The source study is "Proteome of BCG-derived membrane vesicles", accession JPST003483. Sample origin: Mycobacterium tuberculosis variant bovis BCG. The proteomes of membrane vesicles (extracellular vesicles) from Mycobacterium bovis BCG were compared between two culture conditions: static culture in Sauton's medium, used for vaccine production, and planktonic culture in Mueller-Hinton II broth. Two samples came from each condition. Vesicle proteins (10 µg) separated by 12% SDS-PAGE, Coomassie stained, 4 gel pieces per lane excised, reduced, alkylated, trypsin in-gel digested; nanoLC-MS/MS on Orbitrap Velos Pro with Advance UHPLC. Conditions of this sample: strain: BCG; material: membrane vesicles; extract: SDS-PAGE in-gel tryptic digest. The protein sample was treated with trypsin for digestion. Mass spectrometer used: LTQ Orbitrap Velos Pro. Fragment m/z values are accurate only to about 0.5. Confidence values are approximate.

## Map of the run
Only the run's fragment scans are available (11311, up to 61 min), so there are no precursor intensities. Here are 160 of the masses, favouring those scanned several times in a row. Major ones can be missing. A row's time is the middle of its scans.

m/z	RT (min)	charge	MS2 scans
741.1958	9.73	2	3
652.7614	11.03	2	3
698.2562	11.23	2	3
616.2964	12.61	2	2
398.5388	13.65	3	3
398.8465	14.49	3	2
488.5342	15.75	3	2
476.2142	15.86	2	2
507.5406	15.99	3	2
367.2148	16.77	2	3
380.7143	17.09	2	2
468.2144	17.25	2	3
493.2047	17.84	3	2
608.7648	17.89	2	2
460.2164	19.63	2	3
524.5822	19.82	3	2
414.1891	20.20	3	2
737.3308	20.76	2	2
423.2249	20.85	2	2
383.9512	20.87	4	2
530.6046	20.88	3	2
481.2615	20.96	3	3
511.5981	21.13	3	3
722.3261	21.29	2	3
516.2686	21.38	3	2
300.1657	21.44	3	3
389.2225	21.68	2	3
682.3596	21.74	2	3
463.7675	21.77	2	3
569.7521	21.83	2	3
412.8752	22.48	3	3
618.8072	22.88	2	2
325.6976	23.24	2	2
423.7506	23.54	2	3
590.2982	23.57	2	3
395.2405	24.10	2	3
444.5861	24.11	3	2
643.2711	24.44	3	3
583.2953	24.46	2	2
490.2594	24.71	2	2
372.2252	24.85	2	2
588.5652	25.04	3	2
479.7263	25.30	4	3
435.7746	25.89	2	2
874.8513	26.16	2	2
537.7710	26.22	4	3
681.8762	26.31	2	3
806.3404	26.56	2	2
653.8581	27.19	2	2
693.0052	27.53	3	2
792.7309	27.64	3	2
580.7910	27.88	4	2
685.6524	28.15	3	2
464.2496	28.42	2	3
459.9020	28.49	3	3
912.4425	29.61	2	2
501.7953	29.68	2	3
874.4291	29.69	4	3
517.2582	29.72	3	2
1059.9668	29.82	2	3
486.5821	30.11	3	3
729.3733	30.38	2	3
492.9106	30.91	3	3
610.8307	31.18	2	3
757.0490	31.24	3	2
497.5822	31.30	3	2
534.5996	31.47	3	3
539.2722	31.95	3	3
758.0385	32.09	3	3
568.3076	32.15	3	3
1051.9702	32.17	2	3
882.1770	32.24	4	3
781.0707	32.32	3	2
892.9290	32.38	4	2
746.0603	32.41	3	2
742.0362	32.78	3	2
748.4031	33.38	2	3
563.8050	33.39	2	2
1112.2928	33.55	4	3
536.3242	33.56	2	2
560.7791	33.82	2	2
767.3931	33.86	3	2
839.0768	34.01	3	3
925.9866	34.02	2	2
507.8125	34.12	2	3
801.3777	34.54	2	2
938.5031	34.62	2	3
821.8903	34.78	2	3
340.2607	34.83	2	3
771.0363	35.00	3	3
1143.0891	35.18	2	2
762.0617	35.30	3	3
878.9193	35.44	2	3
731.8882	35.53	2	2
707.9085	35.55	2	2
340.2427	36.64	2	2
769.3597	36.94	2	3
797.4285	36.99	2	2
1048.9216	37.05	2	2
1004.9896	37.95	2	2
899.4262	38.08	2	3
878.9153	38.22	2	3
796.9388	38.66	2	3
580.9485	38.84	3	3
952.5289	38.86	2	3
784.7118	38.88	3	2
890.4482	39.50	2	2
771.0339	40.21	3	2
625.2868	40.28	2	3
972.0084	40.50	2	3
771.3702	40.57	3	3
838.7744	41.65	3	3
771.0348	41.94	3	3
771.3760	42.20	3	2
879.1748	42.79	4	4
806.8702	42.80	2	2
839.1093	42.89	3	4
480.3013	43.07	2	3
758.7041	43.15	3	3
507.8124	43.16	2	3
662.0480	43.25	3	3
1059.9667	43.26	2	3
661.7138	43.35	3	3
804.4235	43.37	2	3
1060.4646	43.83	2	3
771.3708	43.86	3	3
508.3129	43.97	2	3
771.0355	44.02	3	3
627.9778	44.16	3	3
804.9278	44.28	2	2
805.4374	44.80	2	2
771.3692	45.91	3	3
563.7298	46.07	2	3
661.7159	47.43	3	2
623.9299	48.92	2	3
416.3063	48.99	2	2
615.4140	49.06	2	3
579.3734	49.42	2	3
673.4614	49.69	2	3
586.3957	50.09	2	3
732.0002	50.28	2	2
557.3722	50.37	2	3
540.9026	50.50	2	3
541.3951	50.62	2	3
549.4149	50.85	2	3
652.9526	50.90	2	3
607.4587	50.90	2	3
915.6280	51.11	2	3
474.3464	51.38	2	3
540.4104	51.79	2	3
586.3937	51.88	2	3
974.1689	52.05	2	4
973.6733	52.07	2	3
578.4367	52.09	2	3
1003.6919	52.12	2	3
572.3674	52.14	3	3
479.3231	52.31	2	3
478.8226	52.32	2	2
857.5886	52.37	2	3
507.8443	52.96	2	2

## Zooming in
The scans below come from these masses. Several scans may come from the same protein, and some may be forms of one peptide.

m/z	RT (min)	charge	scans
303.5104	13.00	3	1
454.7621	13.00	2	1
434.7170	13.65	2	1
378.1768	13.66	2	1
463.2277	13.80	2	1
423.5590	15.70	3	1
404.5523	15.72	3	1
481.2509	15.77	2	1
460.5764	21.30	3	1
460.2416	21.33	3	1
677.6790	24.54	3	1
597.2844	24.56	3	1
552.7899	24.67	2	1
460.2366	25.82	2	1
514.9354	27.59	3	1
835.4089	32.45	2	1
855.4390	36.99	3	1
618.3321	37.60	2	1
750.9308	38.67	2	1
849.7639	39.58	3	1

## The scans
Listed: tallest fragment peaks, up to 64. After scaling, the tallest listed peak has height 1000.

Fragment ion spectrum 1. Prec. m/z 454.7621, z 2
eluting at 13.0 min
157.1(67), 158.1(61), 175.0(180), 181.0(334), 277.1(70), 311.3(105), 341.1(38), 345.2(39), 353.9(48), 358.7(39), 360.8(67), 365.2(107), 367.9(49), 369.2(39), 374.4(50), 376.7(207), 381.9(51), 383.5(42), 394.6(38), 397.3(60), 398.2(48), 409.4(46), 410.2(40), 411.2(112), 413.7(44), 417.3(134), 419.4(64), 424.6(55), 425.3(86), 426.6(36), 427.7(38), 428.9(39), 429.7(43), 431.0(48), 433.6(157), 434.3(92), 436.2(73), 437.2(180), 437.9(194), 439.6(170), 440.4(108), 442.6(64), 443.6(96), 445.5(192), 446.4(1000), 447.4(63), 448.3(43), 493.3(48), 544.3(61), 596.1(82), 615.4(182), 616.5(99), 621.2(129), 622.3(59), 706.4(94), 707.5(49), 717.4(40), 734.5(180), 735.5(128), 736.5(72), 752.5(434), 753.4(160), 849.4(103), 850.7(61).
Assignment: RHAQQIR
Match confidence: confident, 99%
Protein: Endolytic murein transglycosylase (yceG, A0A045JJR1)
Peak annotations:
m/z 157.1: y1-H2O
m/z 175.0: y1
m/z 277.1: b2-NH3
m/z 311.3: b5++
m/z 365.2: b3
m/z 376.7: y6++
m/z 493.3: b4
m/z 544.3: y4
m/z 615.4: y5
m/z 621.2: b5
m/z 622.3: b5 M+1
m/z 706.4: a6
m/z 717.4: b6-NH3
m/z 734.5: b6
m/z 752.5: y6
m/z 753.4: y6 M+1

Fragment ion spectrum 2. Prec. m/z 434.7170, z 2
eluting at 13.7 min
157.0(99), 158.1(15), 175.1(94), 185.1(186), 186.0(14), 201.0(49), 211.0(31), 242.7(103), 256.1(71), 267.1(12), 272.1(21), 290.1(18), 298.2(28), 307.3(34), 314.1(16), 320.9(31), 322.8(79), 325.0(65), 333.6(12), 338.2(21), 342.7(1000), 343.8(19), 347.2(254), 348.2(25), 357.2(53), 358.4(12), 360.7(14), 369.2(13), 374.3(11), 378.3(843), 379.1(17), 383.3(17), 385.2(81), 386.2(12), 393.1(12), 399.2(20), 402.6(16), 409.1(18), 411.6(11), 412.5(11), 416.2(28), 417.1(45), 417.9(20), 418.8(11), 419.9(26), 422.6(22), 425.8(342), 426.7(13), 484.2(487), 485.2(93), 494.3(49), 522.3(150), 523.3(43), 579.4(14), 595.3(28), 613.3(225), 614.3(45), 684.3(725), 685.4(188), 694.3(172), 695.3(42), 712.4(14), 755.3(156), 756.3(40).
Assignment: IAAEHGDR
Match confidence: confident, 99%
Protein: Haloalkane dehalogenase 1 (dhmA1, P9WMS3)
Peak annotations:
m/z 157.0: y1-H2O or a2
m/z 175.1: y1
m/z 185.1: b2
m/z 242.7: y4++
m/z 256.1: b3
m/z 272.1: y2-H2O
m/z 307.3: y5++
m/z 342.7: y6++
m/z 347.2: y3
m/z 357.2: a4
m/z 378.3: y7++
m/z 385.2: b4
m/z 386.2: b4 M+1
m/z 425.8: precursor-H2O++
m/z 484.2: y4
m/z 485.2: y4 M+1
m/z 494.3: a5
m/z 522.3: b5
m/z 523.3: b5 M+1
m/z 595.3: y5-H2O
m/z 613.3: y5
m/z 614.3: y5 M+1
m/z 684.3: y6
m/z 685.4: y6 M+1
m/z 694.3: b7
m/z 695.3: b7 M+1
m/z 755.3: y7
m/z 756.3: y7 M+1

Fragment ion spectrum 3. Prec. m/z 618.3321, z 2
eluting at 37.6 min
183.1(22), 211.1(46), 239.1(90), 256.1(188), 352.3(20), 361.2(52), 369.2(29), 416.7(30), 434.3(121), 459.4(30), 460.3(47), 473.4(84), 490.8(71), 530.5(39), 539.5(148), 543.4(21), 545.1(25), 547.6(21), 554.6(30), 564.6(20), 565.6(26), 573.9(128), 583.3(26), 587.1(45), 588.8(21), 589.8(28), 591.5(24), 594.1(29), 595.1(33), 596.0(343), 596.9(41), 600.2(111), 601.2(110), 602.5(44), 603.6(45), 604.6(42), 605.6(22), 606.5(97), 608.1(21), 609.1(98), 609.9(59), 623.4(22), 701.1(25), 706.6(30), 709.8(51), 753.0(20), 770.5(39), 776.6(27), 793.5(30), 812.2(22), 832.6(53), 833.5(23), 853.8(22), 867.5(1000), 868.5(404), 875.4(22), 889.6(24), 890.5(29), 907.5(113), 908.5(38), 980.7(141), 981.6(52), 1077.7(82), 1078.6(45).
Assignment: (cam)-TPLPFYVWR
Match confidence: leaning, 75%
Next best: another sequence or form [doubtful, 25%]
Protein: Haloalkane dehalogenase 1 (dhmA1, P9WMS3), if the peptide is right
Peak annotations:
m/z 256.1: b2
m/z 361.2: y2
m/z 369.2: b3
m/z 434.3: y6++
m/z 460.3: y3
m/z 490.8: y7++
m/z 539.5: y8++
m/z 609.1: precursor-H2O++
m/z 623.4: y4
m/z 770.5: y5
m/z 776.6: b6
m/z 867.5: y6
m/z 868.5: y6 M+1
m/z 875.4: b7
m/z 980.7: y7
m/z 981.6: y7 M+1
m/z 1077.7: y8
m/z 1078.6: y8 M+1

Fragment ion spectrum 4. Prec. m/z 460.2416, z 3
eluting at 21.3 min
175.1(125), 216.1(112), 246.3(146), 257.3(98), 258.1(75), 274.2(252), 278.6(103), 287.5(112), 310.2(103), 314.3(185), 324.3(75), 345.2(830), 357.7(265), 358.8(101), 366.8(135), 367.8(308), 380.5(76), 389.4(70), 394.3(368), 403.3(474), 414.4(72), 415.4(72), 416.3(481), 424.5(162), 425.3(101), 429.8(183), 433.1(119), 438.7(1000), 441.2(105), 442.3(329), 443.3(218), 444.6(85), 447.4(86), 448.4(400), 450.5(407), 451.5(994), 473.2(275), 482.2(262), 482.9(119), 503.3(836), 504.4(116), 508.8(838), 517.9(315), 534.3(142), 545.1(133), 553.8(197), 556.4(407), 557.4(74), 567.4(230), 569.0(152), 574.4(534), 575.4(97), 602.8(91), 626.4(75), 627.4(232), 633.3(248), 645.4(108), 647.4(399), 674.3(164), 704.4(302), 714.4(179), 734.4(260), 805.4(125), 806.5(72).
Assignment: M(ox)RTEISAASAVAR
Match confidence: confident, 99%
Protein: Endolytic murein transglycosylase (yceG, A0A045JJR1)
Peak annotations:
m/z 175.1: y1
m/z 246.3: y2
m/z 324.3: b5++
m/z 345.2: y3
m/z 366.8: y8++
m/z 367.8: b6++
m/z 403.3: b7++
m/z 414.4: y9-H2O++
m/z 416.3: y4
m/z 429.8: b8-H2O++
m/z 438.7: b8++
m/z 473.2: b9-H2O++
m/z 482.2: b9++
m/z 503.3: y5
m/z 504.4: y5 M+1
m/z 508.8: b10-H2O++
m/z 517.9: b10++
m/z 534.3: b4
m/z 567.4: b11++
m/z 574.4: y6
m/z 575.4: y6 M+1
m/z 602.8: b12++
m/z 645.4: y7
m/z 647.4: b5
m/z 734.4: b6
m/z 805.4: b7
m/z 806.5: b7 M+1

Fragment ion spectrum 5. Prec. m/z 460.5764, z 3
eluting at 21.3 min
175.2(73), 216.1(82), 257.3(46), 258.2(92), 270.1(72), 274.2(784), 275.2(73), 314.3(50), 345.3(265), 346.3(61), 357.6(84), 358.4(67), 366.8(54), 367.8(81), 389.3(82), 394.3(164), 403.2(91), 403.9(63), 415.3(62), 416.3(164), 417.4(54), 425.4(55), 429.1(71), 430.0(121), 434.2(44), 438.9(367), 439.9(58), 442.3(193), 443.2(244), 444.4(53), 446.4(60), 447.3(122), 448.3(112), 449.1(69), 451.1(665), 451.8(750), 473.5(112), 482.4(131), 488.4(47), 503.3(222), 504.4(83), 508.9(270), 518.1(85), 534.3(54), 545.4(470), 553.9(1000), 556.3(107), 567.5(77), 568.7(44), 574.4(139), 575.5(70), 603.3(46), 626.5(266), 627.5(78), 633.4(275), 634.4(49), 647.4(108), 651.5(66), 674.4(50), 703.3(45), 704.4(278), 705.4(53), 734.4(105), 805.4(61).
Assignment: M(ox)RTEISAASAVAR at M+1
Match confidence: confident, 99%
Protein: Endolytic murein transglycosylase (yceG, A0A045JJR1)
Peak annotations:
m/z 175.2: y1
m/z 345.3: y3
m/z 366.8: y8++
m/z 367.8: b6++
m/z 394.3: b7-H2O++
m/z 403.2: b7++
m/z 416.3: y4
m/z 417.4: y4 M+1
m/z 430.0: b8-H2O++
m/z 438.9: b8++
m/z 473.5: b9-H2O++
m/z 482.4: b9++
m/z 503.3: y5
m/z 504.4: y5 M+1
m/z 508.9: b10-H2O++
m/z 518.1: b10++
m/z 534.3: b4
m/z 556.3: y6-H2O
m/z 567.5: b11++
m/z 574.4: y6
m/z 575.5: y6 M+1
m/z 647.4: b5
m/z 734.4: b6
m/z 805.4: b7

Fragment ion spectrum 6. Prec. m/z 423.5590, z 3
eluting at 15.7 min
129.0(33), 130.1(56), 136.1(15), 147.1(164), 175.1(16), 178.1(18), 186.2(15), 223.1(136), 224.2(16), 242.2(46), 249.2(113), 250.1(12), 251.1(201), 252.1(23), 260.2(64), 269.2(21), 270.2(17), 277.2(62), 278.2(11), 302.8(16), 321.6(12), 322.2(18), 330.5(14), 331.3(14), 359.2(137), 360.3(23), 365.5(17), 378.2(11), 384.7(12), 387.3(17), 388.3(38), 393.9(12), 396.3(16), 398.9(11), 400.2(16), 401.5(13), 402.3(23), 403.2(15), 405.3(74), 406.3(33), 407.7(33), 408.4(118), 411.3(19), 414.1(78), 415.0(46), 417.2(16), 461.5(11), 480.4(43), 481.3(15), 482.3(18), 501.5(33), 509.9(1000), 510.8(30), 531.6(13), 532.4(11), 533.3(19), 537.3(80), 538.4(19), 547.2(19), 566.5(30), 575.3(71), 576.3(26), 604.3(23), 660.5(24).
Assignment: HIPGAAGQPH(cam)AR
Match confidence: leaning, 70%
Next best: another sequence or form [doubtful, 30%]
Protein: Haloalkane dehalogenase 1 (dhmA1, P9WMS3), if the peptide is right
Peak annotations:
m/z 223.1: a2
m/z 251.1: b2
m/z 269.2: y4++
m/z 405.3: b4
m/z 509.9: y10++
m/z 537.3: y4
m/z 538.4: y4 M+1
m/z 566.5: y11++
m/z 604.3: b7

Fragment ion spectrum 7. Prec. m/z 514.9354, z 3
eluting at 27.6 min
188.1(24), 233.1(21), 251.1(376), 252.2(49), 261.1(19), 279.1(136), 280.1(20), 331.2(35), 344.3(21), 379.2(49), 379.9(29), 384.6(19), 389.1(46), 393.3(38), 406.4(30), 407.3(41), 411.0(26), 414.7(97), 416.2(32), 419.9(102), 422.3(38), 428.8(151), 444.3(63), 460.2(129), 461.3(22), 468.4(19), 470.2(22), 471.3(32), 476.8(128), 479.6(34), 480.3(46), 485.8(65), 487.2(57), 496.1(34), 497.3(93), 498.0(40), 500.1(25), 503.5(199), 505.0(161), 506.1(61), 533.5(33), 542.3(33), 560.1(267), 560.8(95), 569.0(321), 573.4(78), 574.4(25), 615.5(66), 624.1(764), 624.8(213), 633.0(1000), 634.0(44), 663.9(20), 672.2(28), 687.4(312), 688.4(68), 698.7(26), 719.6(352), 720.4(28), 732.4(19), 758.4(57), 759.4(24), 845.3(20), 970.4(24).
Assignment: DYQQHLANIELAK
Match confidence: confident, 99%
Protein: Endolytic murein transglycosylase (yceG, A0A045JJR1)
Peak annotations:
m/z 251.1: a2
m/z 279.1: b2
m/z 331.2: y3
m/z 344.3: y6++
m/z 379.2: a3
m/z 393.3: b6++
m/z 407.3: b3
m/z 419.9: b7-H2O++
m/z 428.8: b7++
m/z 460.2: y4
m/z 461.3: y4 M+1
m/z 476.8: b8-H2O++ or y12+++
m/z 485.8: b8++
m/z 505.0: y9++
m/z 542.3: b9++
m/z 560.1: y10-H2O++ or y10-NH3++
m/z 569.0: y10++
m/z 573.4: y5
m/z 574.4: y5 M+1
m/z 633.0: y11++
m/z 672.2: b5
m/z 687.4: y6
m/z 688.4: y6 M+1
m/z 758.4: y7
m/z 759.4: y7 M+1
m/z 970.4: b8

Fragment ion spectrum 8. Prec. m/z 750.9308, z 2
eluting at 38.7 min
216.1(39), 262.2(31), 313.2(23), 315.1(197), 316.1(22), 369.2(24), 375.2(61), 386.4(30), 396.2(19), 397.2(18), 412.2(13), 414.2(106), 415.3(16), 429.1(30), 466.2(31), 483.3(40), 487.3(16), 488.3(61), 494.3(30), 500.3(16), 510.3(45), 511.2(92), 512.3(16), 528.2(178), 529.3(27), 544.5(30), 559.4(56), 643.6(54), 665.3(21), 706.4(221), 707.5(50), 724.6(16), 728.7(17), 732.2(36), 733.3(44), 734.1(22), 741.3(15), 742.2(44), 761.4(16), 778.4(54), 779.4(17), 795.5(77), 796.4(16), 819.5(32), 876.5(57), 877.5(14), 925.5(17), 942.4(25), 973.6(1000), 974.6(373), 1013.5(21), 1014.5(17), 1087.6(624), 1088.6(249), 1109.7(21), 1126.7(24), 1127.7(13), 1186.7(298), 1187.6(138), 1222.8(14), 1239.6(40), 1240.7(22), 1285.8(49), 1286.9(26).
Assignment: TNVVNPGIFALISR
Match confidence: confident, 99%
Protein: Endolytic murein transglycosylase (yceG, A0A045JJR1)
Peak annotations:
m/z 216.1: b2
m/z 262.2: y2
m/z 315.1: b3
m/z 375.2: y3
m/z 396.2: b4-H2O
m/z 414.2: b4
m/z 415.3: b4 M+1
m/z 488.3: y4
m/z 510.3: b5-H2O
m/z 511.2: b5-NH3
m/z 512.3: b5-NH3 M+1
m/z 528.2: b5
m/z 529.3: b5 M+1
m/z 544.5: y10++
m/z 559.4: y5
m/z 643.6: y12++
m/z 665.3: b7-NH3
m/z 706.4: y6
m/z 707.5: y6 M+1
m/z 778.4: b8-NH3
m/z 779.4: b8-NH3 M+1
m/z 795.5: b8
m/z 796.4: b8 M+1
m/z 819.5: y7
m/z 876.5: y8
m/z 877.5: y8 M+1
m/z 925.5: b9-NH3
m/z 942.4: b9
m/z 973.6: y9
m/z 974.6: y9 M+1
m/z 1013.5: b10
m/z 1014.5: b10 M+1
m/z 1087.6: y10
m/z 1088.6: y10 M+1
m/z 1109.7: b11-NH3
m/z 1126.7: b11
m/z 1127.7: b11 M+1
m/z 1186.7: y11
m/z 1187.6: y11 M+1
m/z 1239.6: b12
m/z 1240.7: b12 M+1
m/z 1285.8: y12
m/z 1286.9: y12 M+1

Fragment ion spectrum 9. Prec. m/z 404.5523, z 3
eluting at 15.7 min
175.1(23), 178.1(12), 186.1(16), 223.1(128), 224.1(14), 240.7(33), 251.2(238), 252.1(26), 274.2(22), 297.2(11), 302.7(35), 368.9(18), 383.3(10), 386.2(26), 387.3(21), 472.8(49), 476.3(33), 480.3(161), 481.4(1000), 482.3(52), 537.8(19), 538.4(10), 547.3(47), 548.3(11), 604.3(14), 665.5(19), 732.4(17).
Assignment: HIPGAAGQPHAR
Match confidence: confident, 99%
Protein: Haloalkane dehalogenase 1 (dhmA1, P9WMS3)
Peak annotations:
m/z 175.1: y1
m/z 223.1: a2
m/z 240.7: y4++
m/z 251.2: b2
m/z 274.2: b6++
m/z 302.7: b7++
m/z 476.3: b5
m/z 480.3: y4
m/z 481.4: y10++
m/z 547.3: b6
m/z 548.3: b6 M+1
m/z 604.3: b7
m/z 732.4: b8

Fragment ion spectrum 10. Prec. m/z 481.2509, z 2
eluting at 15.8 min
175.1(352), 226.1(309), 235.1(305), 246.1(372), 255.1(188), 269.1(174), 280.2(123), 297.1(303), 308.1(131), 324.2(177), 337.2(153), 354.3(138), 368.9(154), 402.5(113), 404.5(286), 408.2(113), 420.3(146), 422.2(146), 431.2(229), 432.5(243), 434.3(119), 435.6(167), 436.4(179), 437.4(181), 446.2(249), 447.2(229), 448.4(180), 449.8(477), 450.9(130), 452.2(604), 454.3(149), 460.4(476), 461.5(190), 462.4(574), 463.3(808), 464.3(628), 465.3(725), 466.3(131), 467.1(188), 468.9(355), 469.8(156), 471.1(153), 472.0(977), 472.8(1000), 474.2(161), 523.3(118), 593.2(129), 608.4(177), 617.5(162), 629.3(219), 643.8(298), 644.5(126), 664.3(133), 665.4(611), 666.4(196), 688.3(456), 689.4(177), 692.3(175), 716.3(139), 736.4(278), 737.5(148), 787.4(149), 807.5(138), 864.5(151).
Compared with scan 9, the neutral mass is about 250.15 Da lighter. The peaks in common include that scan's y1. Shifted by that mass: that scan's b5 to 226.1 (b3 here), b6 to 297.1 (b4 here), b7 to 354.3 (b5 here).
Assignment: PGAAGQPHAR
Match confidence: confident, 99%
Protein: Haloalkane dehalogenase 1 (dhmA1, P9WMS3)
Peak annotations:
m/z 175.1: y1
m/z 226.1: b3
m/z 246.1: y2
m/z 269.1: a4
m/z 297.1: b4
m/z 354.3: b5
m/z 472.0: precursor-H2O++
m/z 608.4: y5
m/z 665.4: y6
m/z 666.4: y6 M+1
m/z 716.3: b8
m/z 736.4: y7
m/z 737.5: y7 M+1
m/z 787.4: b9
m/z 807.5: y8
m/z 864.5: y9

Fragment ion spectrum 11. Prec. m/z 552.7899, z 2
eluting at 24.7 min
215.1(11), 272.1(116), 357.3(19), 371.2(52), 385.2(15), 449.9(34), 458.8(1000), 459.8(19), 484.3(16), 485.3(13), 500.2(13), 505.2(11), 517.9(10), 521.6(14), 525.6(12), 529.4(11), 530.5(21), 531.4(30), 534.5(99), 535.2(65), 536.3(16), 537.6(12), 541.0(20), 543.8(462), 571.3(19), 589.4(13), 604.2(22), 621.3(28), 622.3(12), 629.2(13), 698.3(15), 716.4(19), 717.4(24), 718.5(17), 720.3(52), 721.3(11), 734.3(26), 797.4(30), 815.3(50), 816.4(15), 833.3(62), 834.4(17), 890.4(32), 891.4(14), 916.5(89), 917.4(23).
Assignment: STPTM(ox)LSVPR
Match confidence: confident, 98%
Protein: Endolytic murein transglycosylase (yceG, A0A045JJR1)
Peak annotations:
m/z 272.1: y2
m/z 371.2: y3
m/z 458.8: y8++
m/z 543.8: precursor-H2O++
m/z 734.3: b7
m/z 815.3: b8-H2O
m/z 816.4: b8-H2O M+1
m/z 833.3: b8
m/z 834.4: b8 M+1
m/z 916.5: y8
m/z 917.4: y8 M+1

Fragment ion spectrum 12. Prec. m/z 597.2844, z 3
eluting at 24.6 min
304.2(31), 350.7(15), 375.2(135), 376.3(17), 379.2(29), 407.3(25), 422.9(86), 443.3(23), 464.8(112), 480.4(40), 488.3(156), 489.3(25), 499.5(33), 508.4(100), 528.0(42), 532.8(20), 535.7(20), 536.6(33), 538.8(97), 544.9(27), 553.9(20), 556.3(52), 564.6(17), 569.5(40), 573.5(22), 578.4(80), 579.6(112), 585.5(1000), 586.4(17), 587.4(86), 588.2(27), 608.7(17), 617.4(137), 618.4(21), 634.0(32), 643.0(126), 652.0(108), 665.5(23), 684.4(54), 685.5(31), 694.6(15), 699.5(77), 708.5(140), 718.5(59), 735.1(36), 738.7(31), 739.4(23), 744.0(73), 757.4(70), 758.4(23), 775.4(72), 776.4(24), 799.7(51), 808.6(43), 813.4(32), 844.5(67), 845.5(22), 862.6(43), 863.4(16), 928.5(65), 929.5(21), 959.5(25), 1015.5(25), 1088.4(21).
Assignment: ASHFIQEDSGTELAER
Match confidence: confident, 99%
Protein: Haloalkane dehalogenase 1 (dhmA1, P9WMS3)
Peak annotations:
m/z 304.2: y2
m/z 375.2: y3
m/z 376.3: y3 M+1
m/z 407.3: b7++
m/z 422.9: y8-H2O++
m/z 443.3: b4
m/z 464.8: b8++
m/z 488.3: y4
m/z 508.4: b9++
m/z 538.8: y14-H2O+++
m/z 556.3: b5
m/z 587.4: b11++
m/z 617.4: y5
m/z 618.4: y5 M+1
m/z 643.0: b12-H2O++
m/z 652.0: b12++
m/z 684.4: b6
m/z 685.5: b6 M+1
m/z 708.5: b13++
m/z 718.5: y6
m/z 744.0: b14++
m/z 757.4: y7-H2O
m/z 775.4: y7
m/z 776.4: y7 M+1
m/z 813.4: b7
m/z 844.5: y8-H2O
m/z 845.5: y8-H2O M+1
m/z 862.6: y8
m/z 863.4: y8 M+1
m/z 928.5: b8
m/z 929.5: b8 M+1
m/z 1015.5: b9

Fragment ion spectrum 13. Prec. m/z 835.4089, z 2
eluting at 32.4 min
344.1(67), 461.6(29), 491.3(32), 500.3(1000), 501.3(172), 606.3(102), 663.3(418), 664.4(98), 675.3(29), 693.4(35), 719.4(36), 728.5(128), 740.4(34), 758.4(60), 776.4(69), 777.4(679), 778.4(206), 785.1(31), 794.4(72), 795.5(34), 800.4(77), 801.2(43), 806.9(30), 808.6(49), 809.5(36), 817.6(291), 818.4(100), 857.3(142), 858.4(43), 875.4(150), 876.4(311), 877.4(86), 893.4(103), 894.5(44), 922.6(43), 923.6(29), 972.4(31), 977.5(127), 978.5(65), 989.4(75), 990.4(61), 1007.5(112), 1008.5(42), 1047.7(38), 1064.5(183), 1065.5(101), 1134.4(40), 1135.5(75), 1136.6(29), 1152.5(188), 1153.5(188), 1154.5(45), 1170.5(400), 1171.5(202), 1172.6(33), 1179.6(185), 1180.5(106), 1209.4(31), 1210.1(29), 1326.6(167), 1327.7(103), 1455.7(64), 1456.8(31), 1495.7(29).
Assignment: TLEFDSTVNYPLDR
Match confidence: confident, 99%
Protein: Endolytic murein transglycosylase (yceG, A0A045JJR1)
Peak annotations:
m/z 344.1: b3
m/z 491.3: b4
m/z 500.3: y4
m/z 501.3: y4 M+1
m/z 606.3: b5
m/z 663.3: y5
m/z 664.4: y5 M+1
m/z 675.3: b6-H2O
m/z 693.4: b6
m/z 728.5: y12++
m/z 777.4: y6
m/z 778.4: y6 M+1
m/z 785.1: y13++
m/z 794.4: b7
m/z 795.5: b7 M+1
m/z 875.4: b8-H2O
m/z 876.4: y7
m/z 877.4: y7 M+1
m/z 893.4: b8
m/z 894.5: b8 M+1
m/z 977.5: y8
m/z 978.5: y8 M+1
m/z 989.4: b9-H2O
m/z 1007.5: b9
m/z 1008.5: b9 M+1
m/z 1064.5: y9
m/z 1065.5: y9 M+1
m/z 1152.5: b10-H2O
m/z 1170.5: b10
m/z 1171.5: b10 M+1
m/z 1179.6: y10
m/z 1180.5: y10 M+1
m/z 1326.6: y11
m/z 1327.7: y11 M+1
m/z 1455.7: y12
m/z 1456.8: y12 M+1
m/z 1495.7: b13

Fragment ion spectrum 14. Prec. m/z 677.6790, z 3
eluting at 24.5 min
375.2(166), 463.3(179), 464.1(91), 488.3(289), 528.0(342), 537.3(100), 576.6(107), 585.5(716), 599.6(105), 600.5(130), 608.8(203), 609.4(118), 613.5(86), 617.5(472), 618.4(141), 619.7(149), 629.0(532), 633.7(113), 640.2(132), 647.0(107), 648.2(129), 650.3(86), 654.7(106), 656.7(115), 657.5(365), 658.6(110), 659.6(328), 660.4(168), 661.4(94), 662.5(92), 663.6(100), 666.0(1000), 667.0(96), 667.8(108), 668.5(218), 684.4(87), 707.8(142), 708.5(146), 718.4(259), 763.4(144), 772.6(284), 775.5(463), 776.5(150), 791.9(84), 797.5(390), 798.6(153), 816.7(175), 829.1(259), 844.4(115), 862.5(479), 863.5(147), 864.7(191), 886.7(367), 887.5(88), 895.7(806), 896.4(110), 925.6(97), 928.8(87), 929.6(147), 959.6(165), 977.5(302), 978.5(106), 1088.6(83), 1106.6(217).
Compared with scan 12, this peptide measures about 241.18 Da heavier. The peaks in common include scan 12's y3, y4, y5, y6, y7 and y8. Moved by the same mass, divided by the ion's charge: that scan's b4 to 684.4 (b6 here), b5 to 797.5 (b7 here), b6 to 925.6 (b8 here), b7++ to 528.0 (b9++ here), b8++ to 585.5 (b10++ here).
Assignment: IKASHFIQEDSGTELAER
Match confidence: confident, 99%
Protein: Haloalkane dehalogenase 1 (dhmA1, P9WMS3)
Peak annotations:
m/z 375.2: y3
m/z 463.3: b8++
m/z 488.3: y4
m/z 528.0: b9++
m/z 537.3: b5
m/z 585.5: b10++
m/z 617.5: y5
m/z 618.4: y5 M+1
m/z 629.0: b11++
m/z 657.5: b12++
m/z 684.4: b6
m/z 718.4: y6
m/z 772.6: b14++
m/z 775.5: y7
m/z 776.5: y7 M+1
m/z 797.5: b7
m/z 798.6: b7 M+1
m/z 816.7: y14++
m/z 829.1: b15++
m/z 862.5: y8
m/z 863.5: y8 M+1
m/z 864.7: b16++
m/z 895.7: y16++
m/z 925.6: b8
m/z 959.6: y17++
m/z 977.5: y9
m/z 978.5: y9 M+1
m/z 1106.6: y10

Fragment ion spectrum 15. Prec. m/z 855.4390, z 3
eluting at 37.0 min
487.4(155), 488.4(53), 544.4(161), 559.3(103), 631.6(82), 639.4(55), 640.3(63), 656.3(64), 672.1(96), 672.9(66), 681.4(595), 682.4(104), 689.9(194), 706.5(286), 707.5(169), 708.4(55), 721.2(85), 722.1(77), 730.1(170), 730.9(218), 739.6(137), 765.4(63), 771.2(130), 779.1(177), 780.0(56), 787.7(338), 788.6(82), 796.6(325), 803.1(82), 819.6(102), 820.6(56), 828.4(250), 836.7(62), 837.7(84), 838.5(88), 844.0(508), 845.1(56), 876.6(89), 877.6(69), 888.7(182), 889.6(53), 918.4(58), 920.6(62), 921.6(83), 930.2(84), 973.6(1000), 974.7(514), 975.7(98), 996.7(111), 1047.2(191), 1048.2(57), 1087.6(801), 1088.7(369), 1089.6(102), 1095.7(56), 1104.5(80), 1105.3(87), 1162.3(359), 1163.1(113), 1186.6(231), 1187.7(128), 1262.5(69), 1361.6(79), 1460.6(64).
Compared with scan 8, the neutral mass is about 1063.45 Da heavier. The peaks in common include scan 8's y5, y6, y7, y8, y9, y10, y10++ and y11.
Assignment: QLDDTTDM(ox)KTNVVNPGIFALISR
Match confidence: confident, 99%
Protein: Endolytic murein transglycosylase (yceG, A0A045JJR1)
Peak annotations:
m/z 487.4: y9++
m/z 544.4: y10++
m/z 559.3: y5
m/z 640.3: b11++
m/z 656.3: b6-H2O
m/z 689.9: b12++
m/z 706.5: y6
m/z 707.5: y6 M+1
m/z 739.6: b13++
m/z 771.2: b7-H2O
m/z 796.6: b14++
m/z 819.6: y7
m/z 820.6: y7 M+1
m/z 876.6: y8
m/z 888.7: y16++
m/z 918.4: b8-H2O
m/z 930.2: b17++
m/z 973.6: y9
m/z 974.7: y9 M+1
m/z 996.7: y18++
m/z 1047.2: y19++
m/z 1087.6: y10
m/z 1088.7: y10 M+1
m/z 1104.5: y20++
m/z 1162.3: y21++
m/z 1186.6: y11
m/z 1187.7: y11 M+1
m/z 1262.5: b11-NH3
m/z 1361.6: b12-NH3
m/z 1460.6: b13-NH3

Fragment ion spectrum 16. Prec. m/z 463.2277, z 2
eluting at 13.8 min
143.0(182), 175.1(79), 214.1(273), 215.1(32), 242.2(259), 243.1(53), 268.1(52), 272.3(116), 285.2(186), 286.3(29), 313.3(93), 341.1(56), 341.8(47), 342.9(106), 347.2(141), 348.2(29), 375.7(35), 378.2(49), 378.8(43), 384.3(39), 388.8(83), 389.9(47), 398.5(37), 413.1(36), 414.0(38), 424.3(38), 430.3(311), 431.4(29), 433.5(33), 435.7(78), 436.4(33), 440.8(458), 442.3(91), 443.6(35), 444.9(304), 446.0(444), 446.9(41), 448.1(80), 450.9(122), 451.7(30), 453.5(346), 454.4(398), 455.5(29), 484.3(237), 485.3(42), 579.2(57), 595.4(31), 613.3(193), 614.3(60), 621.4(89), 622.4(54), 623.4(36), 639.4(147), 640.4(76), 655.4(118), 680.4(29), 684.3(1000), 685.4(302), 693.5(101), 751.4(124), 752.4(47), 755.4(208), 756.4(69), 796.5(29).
Compared with scan 2, the neutral mass is about 57.02 Da heavier. Shared peaks include that scan's y1, y3, y4, y5, y6, y6++, y7 and y7++. Shifted by that mass: scan 2's b2 to 242.2, b3 to 313.3, b4 to 442.3, b5 to 579.2, b7 to 751.4.
Assignment: (cam)-IAAEHGDR
Match confidence: fairly confident, 85%
Next best: another sequence or form [doubtful, 15%]
Protein: Haloalkane dehalogenase 1 (dhmA1, P9WMS3)
Peak annotations:
m/z 143.0: a1
m/z 175.1: y1
m/z 214.1: a2
m/z 242.2: b2
m/z 272.3: y2-H2O
m/z 285.2: a3
m/z 313.3: b3
m/z 342.9: y6++
m/z 347.2: y3
m/z 378.2: y7++
m/z 424.3: b4-H2O
m/z 442.3: b4
m/z 454.4: precursor-H2O++
m/z 484.3: y4
m/z 485.3: y4 M+1
m/z 579.2: b5
m/z 613.3: y5
m/z 614.3: y5 M+1
m/z 684.3: y6
m/z 685.4: y6 M+1
m/z 751.4: b7
m/z 752.4: b7 M+1
m/z 755.4: y7
m/z 756.4: y7 M+1

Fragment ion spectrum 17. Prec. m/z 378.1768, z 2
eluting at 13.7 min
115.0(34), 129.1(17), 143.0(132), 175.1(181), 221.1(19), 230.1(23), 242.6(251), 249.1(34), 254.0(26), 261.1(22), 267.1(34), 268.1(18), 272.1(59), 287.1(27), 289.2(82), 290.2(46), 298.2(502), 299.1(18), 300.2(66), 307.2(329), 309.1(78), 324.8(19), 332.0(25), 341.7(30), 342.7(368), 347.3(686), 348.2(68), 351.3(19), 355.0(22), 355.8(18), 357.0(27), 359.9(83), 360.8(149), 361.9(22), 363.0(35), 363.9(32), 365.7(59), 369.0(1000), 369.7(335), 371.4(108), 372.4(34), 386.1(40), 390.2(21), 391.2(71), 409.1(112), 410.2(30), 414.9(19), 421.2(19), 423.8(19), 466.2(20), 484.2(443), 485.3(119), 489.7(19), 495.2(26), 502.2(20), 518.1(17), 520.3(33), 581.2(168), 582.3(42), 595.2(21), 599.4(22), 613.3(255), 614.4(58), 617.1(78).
Compared with scan 2, the neutral mass is about 113.08 Da lighter. Recurring here: scan 2's y1, y4, y4++, y5, y5++ and y6++. Moved by the same mass: scan 2's b3 to 143.0 (b2 here), b5 to 409.1 (b4 here), b7 to 581.2 (b6 here).
Assignment: AAEHGDR
Match confidence: confident, 99%
Protein: Haloalkane dehalogenase 1 (dhmA1, P9WMS3)
Peak annotations:
m/z 115.0: a2
m/z 143.0: b2
m/z 175.1: y1
m/z 242.6: y4++
m/z 254.0: b3-H2O
m/z 307.2: y5++
m/z 342.7: y6++
m/z 369.0: precursor-H2O++
m/z 391.2: b4-H2O
m/z 409.1: b4
m/z 410.2: b4 M+1
m/z 484.2: y4
m/z 485.3: y4 M+1
m/z 581.2: b6
m/z 582.3: b6 M+1
m/z 595.2: y5-H2O
m/z 613.3: y5
m/z 614.4: y5 M+1

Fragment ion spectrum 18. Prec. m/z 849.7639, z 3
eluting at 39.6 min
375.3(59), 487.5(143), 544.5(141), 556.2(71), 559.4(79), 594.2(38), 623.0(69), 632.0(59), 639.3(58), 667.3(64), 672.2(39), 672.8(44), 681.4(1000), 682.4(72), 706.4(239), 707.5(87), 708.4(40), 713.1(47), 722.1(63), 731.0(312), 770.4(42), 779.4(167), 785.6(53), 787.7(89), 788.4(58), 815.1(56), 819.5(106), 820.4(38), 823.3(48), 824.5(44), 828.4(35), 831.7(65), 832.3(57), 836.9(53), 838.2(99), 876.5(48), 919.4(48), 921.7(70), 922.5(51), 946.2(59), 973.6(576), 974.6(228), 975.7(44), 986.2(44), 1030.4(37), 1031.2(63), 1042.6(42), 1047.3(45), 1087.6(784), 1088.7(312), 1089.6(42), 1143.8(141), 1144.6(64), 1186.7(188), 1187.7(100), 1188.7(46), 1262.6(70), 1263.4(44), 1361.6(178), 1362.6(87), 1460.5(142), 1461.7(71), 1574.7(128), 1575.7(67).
Compared with scan 15, the neutral mass is about 17.03 Da lighter. Recurring here: scan 15's y6, y7, y8, y9, y9++, y10, y10++ and y11. Shifted by that mass, divided by the ion's charge: that scan's b12++ to 681.4, b13++ to 731.0, b14++ to 787.7.
Assignment: (pyro)-QLDDTTDM(ox)KTNVVNPGIFALISR
Match confidence: confident, 99%
Protein: Endolytic murein transglycosylase (yceG, A0A045JJR1)
Peak annotations:
m/z 375.3: y3
m/z 487.5: y9++
m/z 544.5: y10++
m/z 556.2: b5
m/z 559.4: y5
m/z 639.3: b6-H2O
m/z 681.4: b12++
m/z 706.4: y6
m/z 707.5: y6 M+1
m/z 731.0: b13++
m/z 787.7: b14++
m/z 815.1: y15++
m/z 819.5: y7
m/z 820.4: y7 M+1
m/z 876.5: y8
m/z 919.4: b8
m/z 946.2: y17++
m/z 973.6: y9
m/z 974.6: y9 M+1
m/z 1087.6: y10
m/z 1088.7: y10 M+1
m/z 1143.8: b21++
m/z 1186.7: y11
m/z 1187.7: y11 M+1
m/z 1262.6: b11
m/z 1263.4: b11 M+1
m/z 1361.6: b12
m/z 1362.6: b12 M+1
m/z 1460.5: b13
m/z 1461.7: b13 M+1
m/z 1574.7: b14
m/z 1575.7: b14 M+1

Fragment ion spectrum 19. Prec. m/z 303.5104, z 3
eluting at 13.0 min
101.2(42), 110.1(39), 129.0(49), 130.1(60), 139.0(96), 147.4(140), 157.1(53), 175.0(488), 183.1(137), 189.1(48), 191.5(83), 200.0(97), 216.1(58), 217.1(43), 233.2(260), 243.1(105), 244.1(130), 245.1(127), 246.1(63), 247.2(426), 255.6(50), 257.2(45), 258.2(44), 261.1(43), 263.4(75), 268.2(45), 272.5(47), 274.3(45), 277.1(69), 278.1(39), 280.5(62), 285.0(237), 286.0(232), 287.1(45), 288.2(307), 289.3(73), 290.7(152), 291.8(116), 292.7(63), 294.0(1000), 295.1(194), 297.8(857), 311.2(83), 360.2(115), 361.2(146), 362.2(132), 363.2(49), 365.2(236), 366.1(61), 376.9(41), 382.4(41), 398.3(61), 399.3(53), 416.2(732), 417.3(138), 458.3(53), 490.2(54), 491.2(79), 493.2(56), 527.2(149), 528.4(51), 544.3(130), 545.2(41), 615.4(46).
The same neutral mass as scan 1, at another charge and at about the same time. Recurring here: scan 1's b3, b4, b5++, y1, y4 and y5.
Assignment: RHAQQIR
Match confidence: confident, 99%
Protein: Endolytic murein transglycosylase (yceG, A0A045JJR1)
Peak annotations:
m/z 175.0: y1
m/z 183.1: b3++
m/z 247.2: b4++
m/z 277.1: b2-NH3
m/z 288.2: y2
m/z 294.0: b2
m/z 297.8: precursor-H2O+++
m/z 311.2: b5++
m/z 365.2: b3
m/z 366.1: b3 M+1
m/z 416.2: y3
m/z 417.3: y3 M+1
m/z 493.2: b4
m/z 527.2: y4-NH3
m/z 528.4: y4-NH3 M+1
m/z 544.3: y4
m/z 545.2: y4 M+1
m/z 615.4: y5

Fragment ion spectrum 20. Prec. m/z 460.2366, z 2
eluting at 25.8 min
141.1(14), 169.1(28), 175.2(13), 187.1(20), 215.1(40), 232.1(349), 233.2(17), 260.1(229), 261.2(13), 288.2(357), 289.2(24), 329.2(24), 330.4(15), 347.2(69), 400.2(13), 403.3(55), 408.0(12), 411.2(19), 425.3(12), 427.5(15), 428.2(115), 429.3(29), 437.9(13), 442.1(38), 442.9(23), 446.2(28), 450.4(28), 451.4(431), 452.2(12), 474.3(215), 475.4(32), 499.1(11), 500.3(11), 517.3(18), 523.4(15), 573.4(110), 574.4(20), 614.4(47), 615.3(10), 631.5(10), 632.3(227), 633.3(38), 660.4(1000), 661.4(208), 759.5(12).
Assignment: C(cam)VSVADLR
Match confidence: confident, 99%
Protein: Endolytic murein transglycosylase (yceG, A0A045JJR1)
Peak annotations:
m/z 175.2: y1
m/z 232.1: a2
m/z 260.1: b2
m/z 288.2: y2
m/z 329.2: b3-H2O
m/z 347.2: b3
m/z 403.3: y3
m/z 428.2: b4-H2O
m/z 429.3: b4-H2O M+1
m/z 446.2: b4
m/z 451.4: precursor-H2O++
m/z 474.3: y4
m/z 475.4: y4 M+1
m/z 573.4: y5
m/z 574.4: y5 M+1
m/z 632.3: b6
m/z 633.3: b6 M+1
m/z 660.4: y6
m/z 661.4: y6 M+1

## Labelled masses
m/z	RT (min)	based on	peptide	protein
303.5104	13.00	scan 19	RHAQQIR	yceG
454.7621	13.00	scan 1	RHAQQIR	yceG
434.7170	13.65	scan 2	IAAEHGDR	dhmA1
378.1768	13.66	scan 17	AAEHGDR	dhmA1
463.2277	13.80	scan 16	(cam)-IAAEHGDR	dhmA1
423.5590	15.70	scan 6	HIPGAAGQPH(cam)AR (uncertain)	dhmA1, if the peptide is right
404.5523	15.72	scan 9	HIPGAAGQPHAR	dhmA1
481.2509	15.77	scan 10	PGAAGQPHAR	dhmA1
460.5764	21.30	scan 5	M(ox)RTEISAASAVAR at M+1	yceG
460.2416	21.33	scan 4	M(ox)RTEISAASAVAR	yceG
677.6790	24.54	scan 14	IKASHFIQEDSGTELAER	dhmA1
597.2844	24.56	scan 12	ASHFIQEDSGTELAER	dhmA1
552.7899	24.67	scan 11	STPTM(ox)LSVPR	yceG
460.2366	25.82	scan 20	C(cam)VSVADLR	yceG
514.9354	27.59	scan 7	DYQQHLANIELAK	yceG
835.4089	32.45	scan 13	TLEFDSTVNYPLDR	yceG
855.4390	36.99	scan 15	QLDDTTDM(ox)KTNVVNPGIFALISR	yceG
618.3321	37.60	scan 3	(cam)-TPLPFYVWR (uncertain)	dhmA1, if the peptide is right
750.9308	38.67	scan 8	TNVVNPGIFALISR	yceG
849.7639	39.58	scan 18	(pyro)-QLDDTTDM(ox)KTNVVNPGIFALISR	yceG

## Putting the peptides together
- Scans 1, 4, 5, 7, 8, 11, 13, 15, 18, 19 and 20: 8 peptides of Endolytic murein transglycosylase (yceG, A0A045JJR1). These scans cover residues 31-37, 133-145, 163-185, 197-204, 210-219, 318-331 and 396-408 of its 417 residues.
- Scans 2, 9, 10, 12, 14, 16 and 17: 6 peptides of Haloalkane dehalogenase 1 (dhmA1, P9WMS3). These scans cover residues 132-139 and 263-292 of its 300 residues. Scans 3 and 6 may belong here too.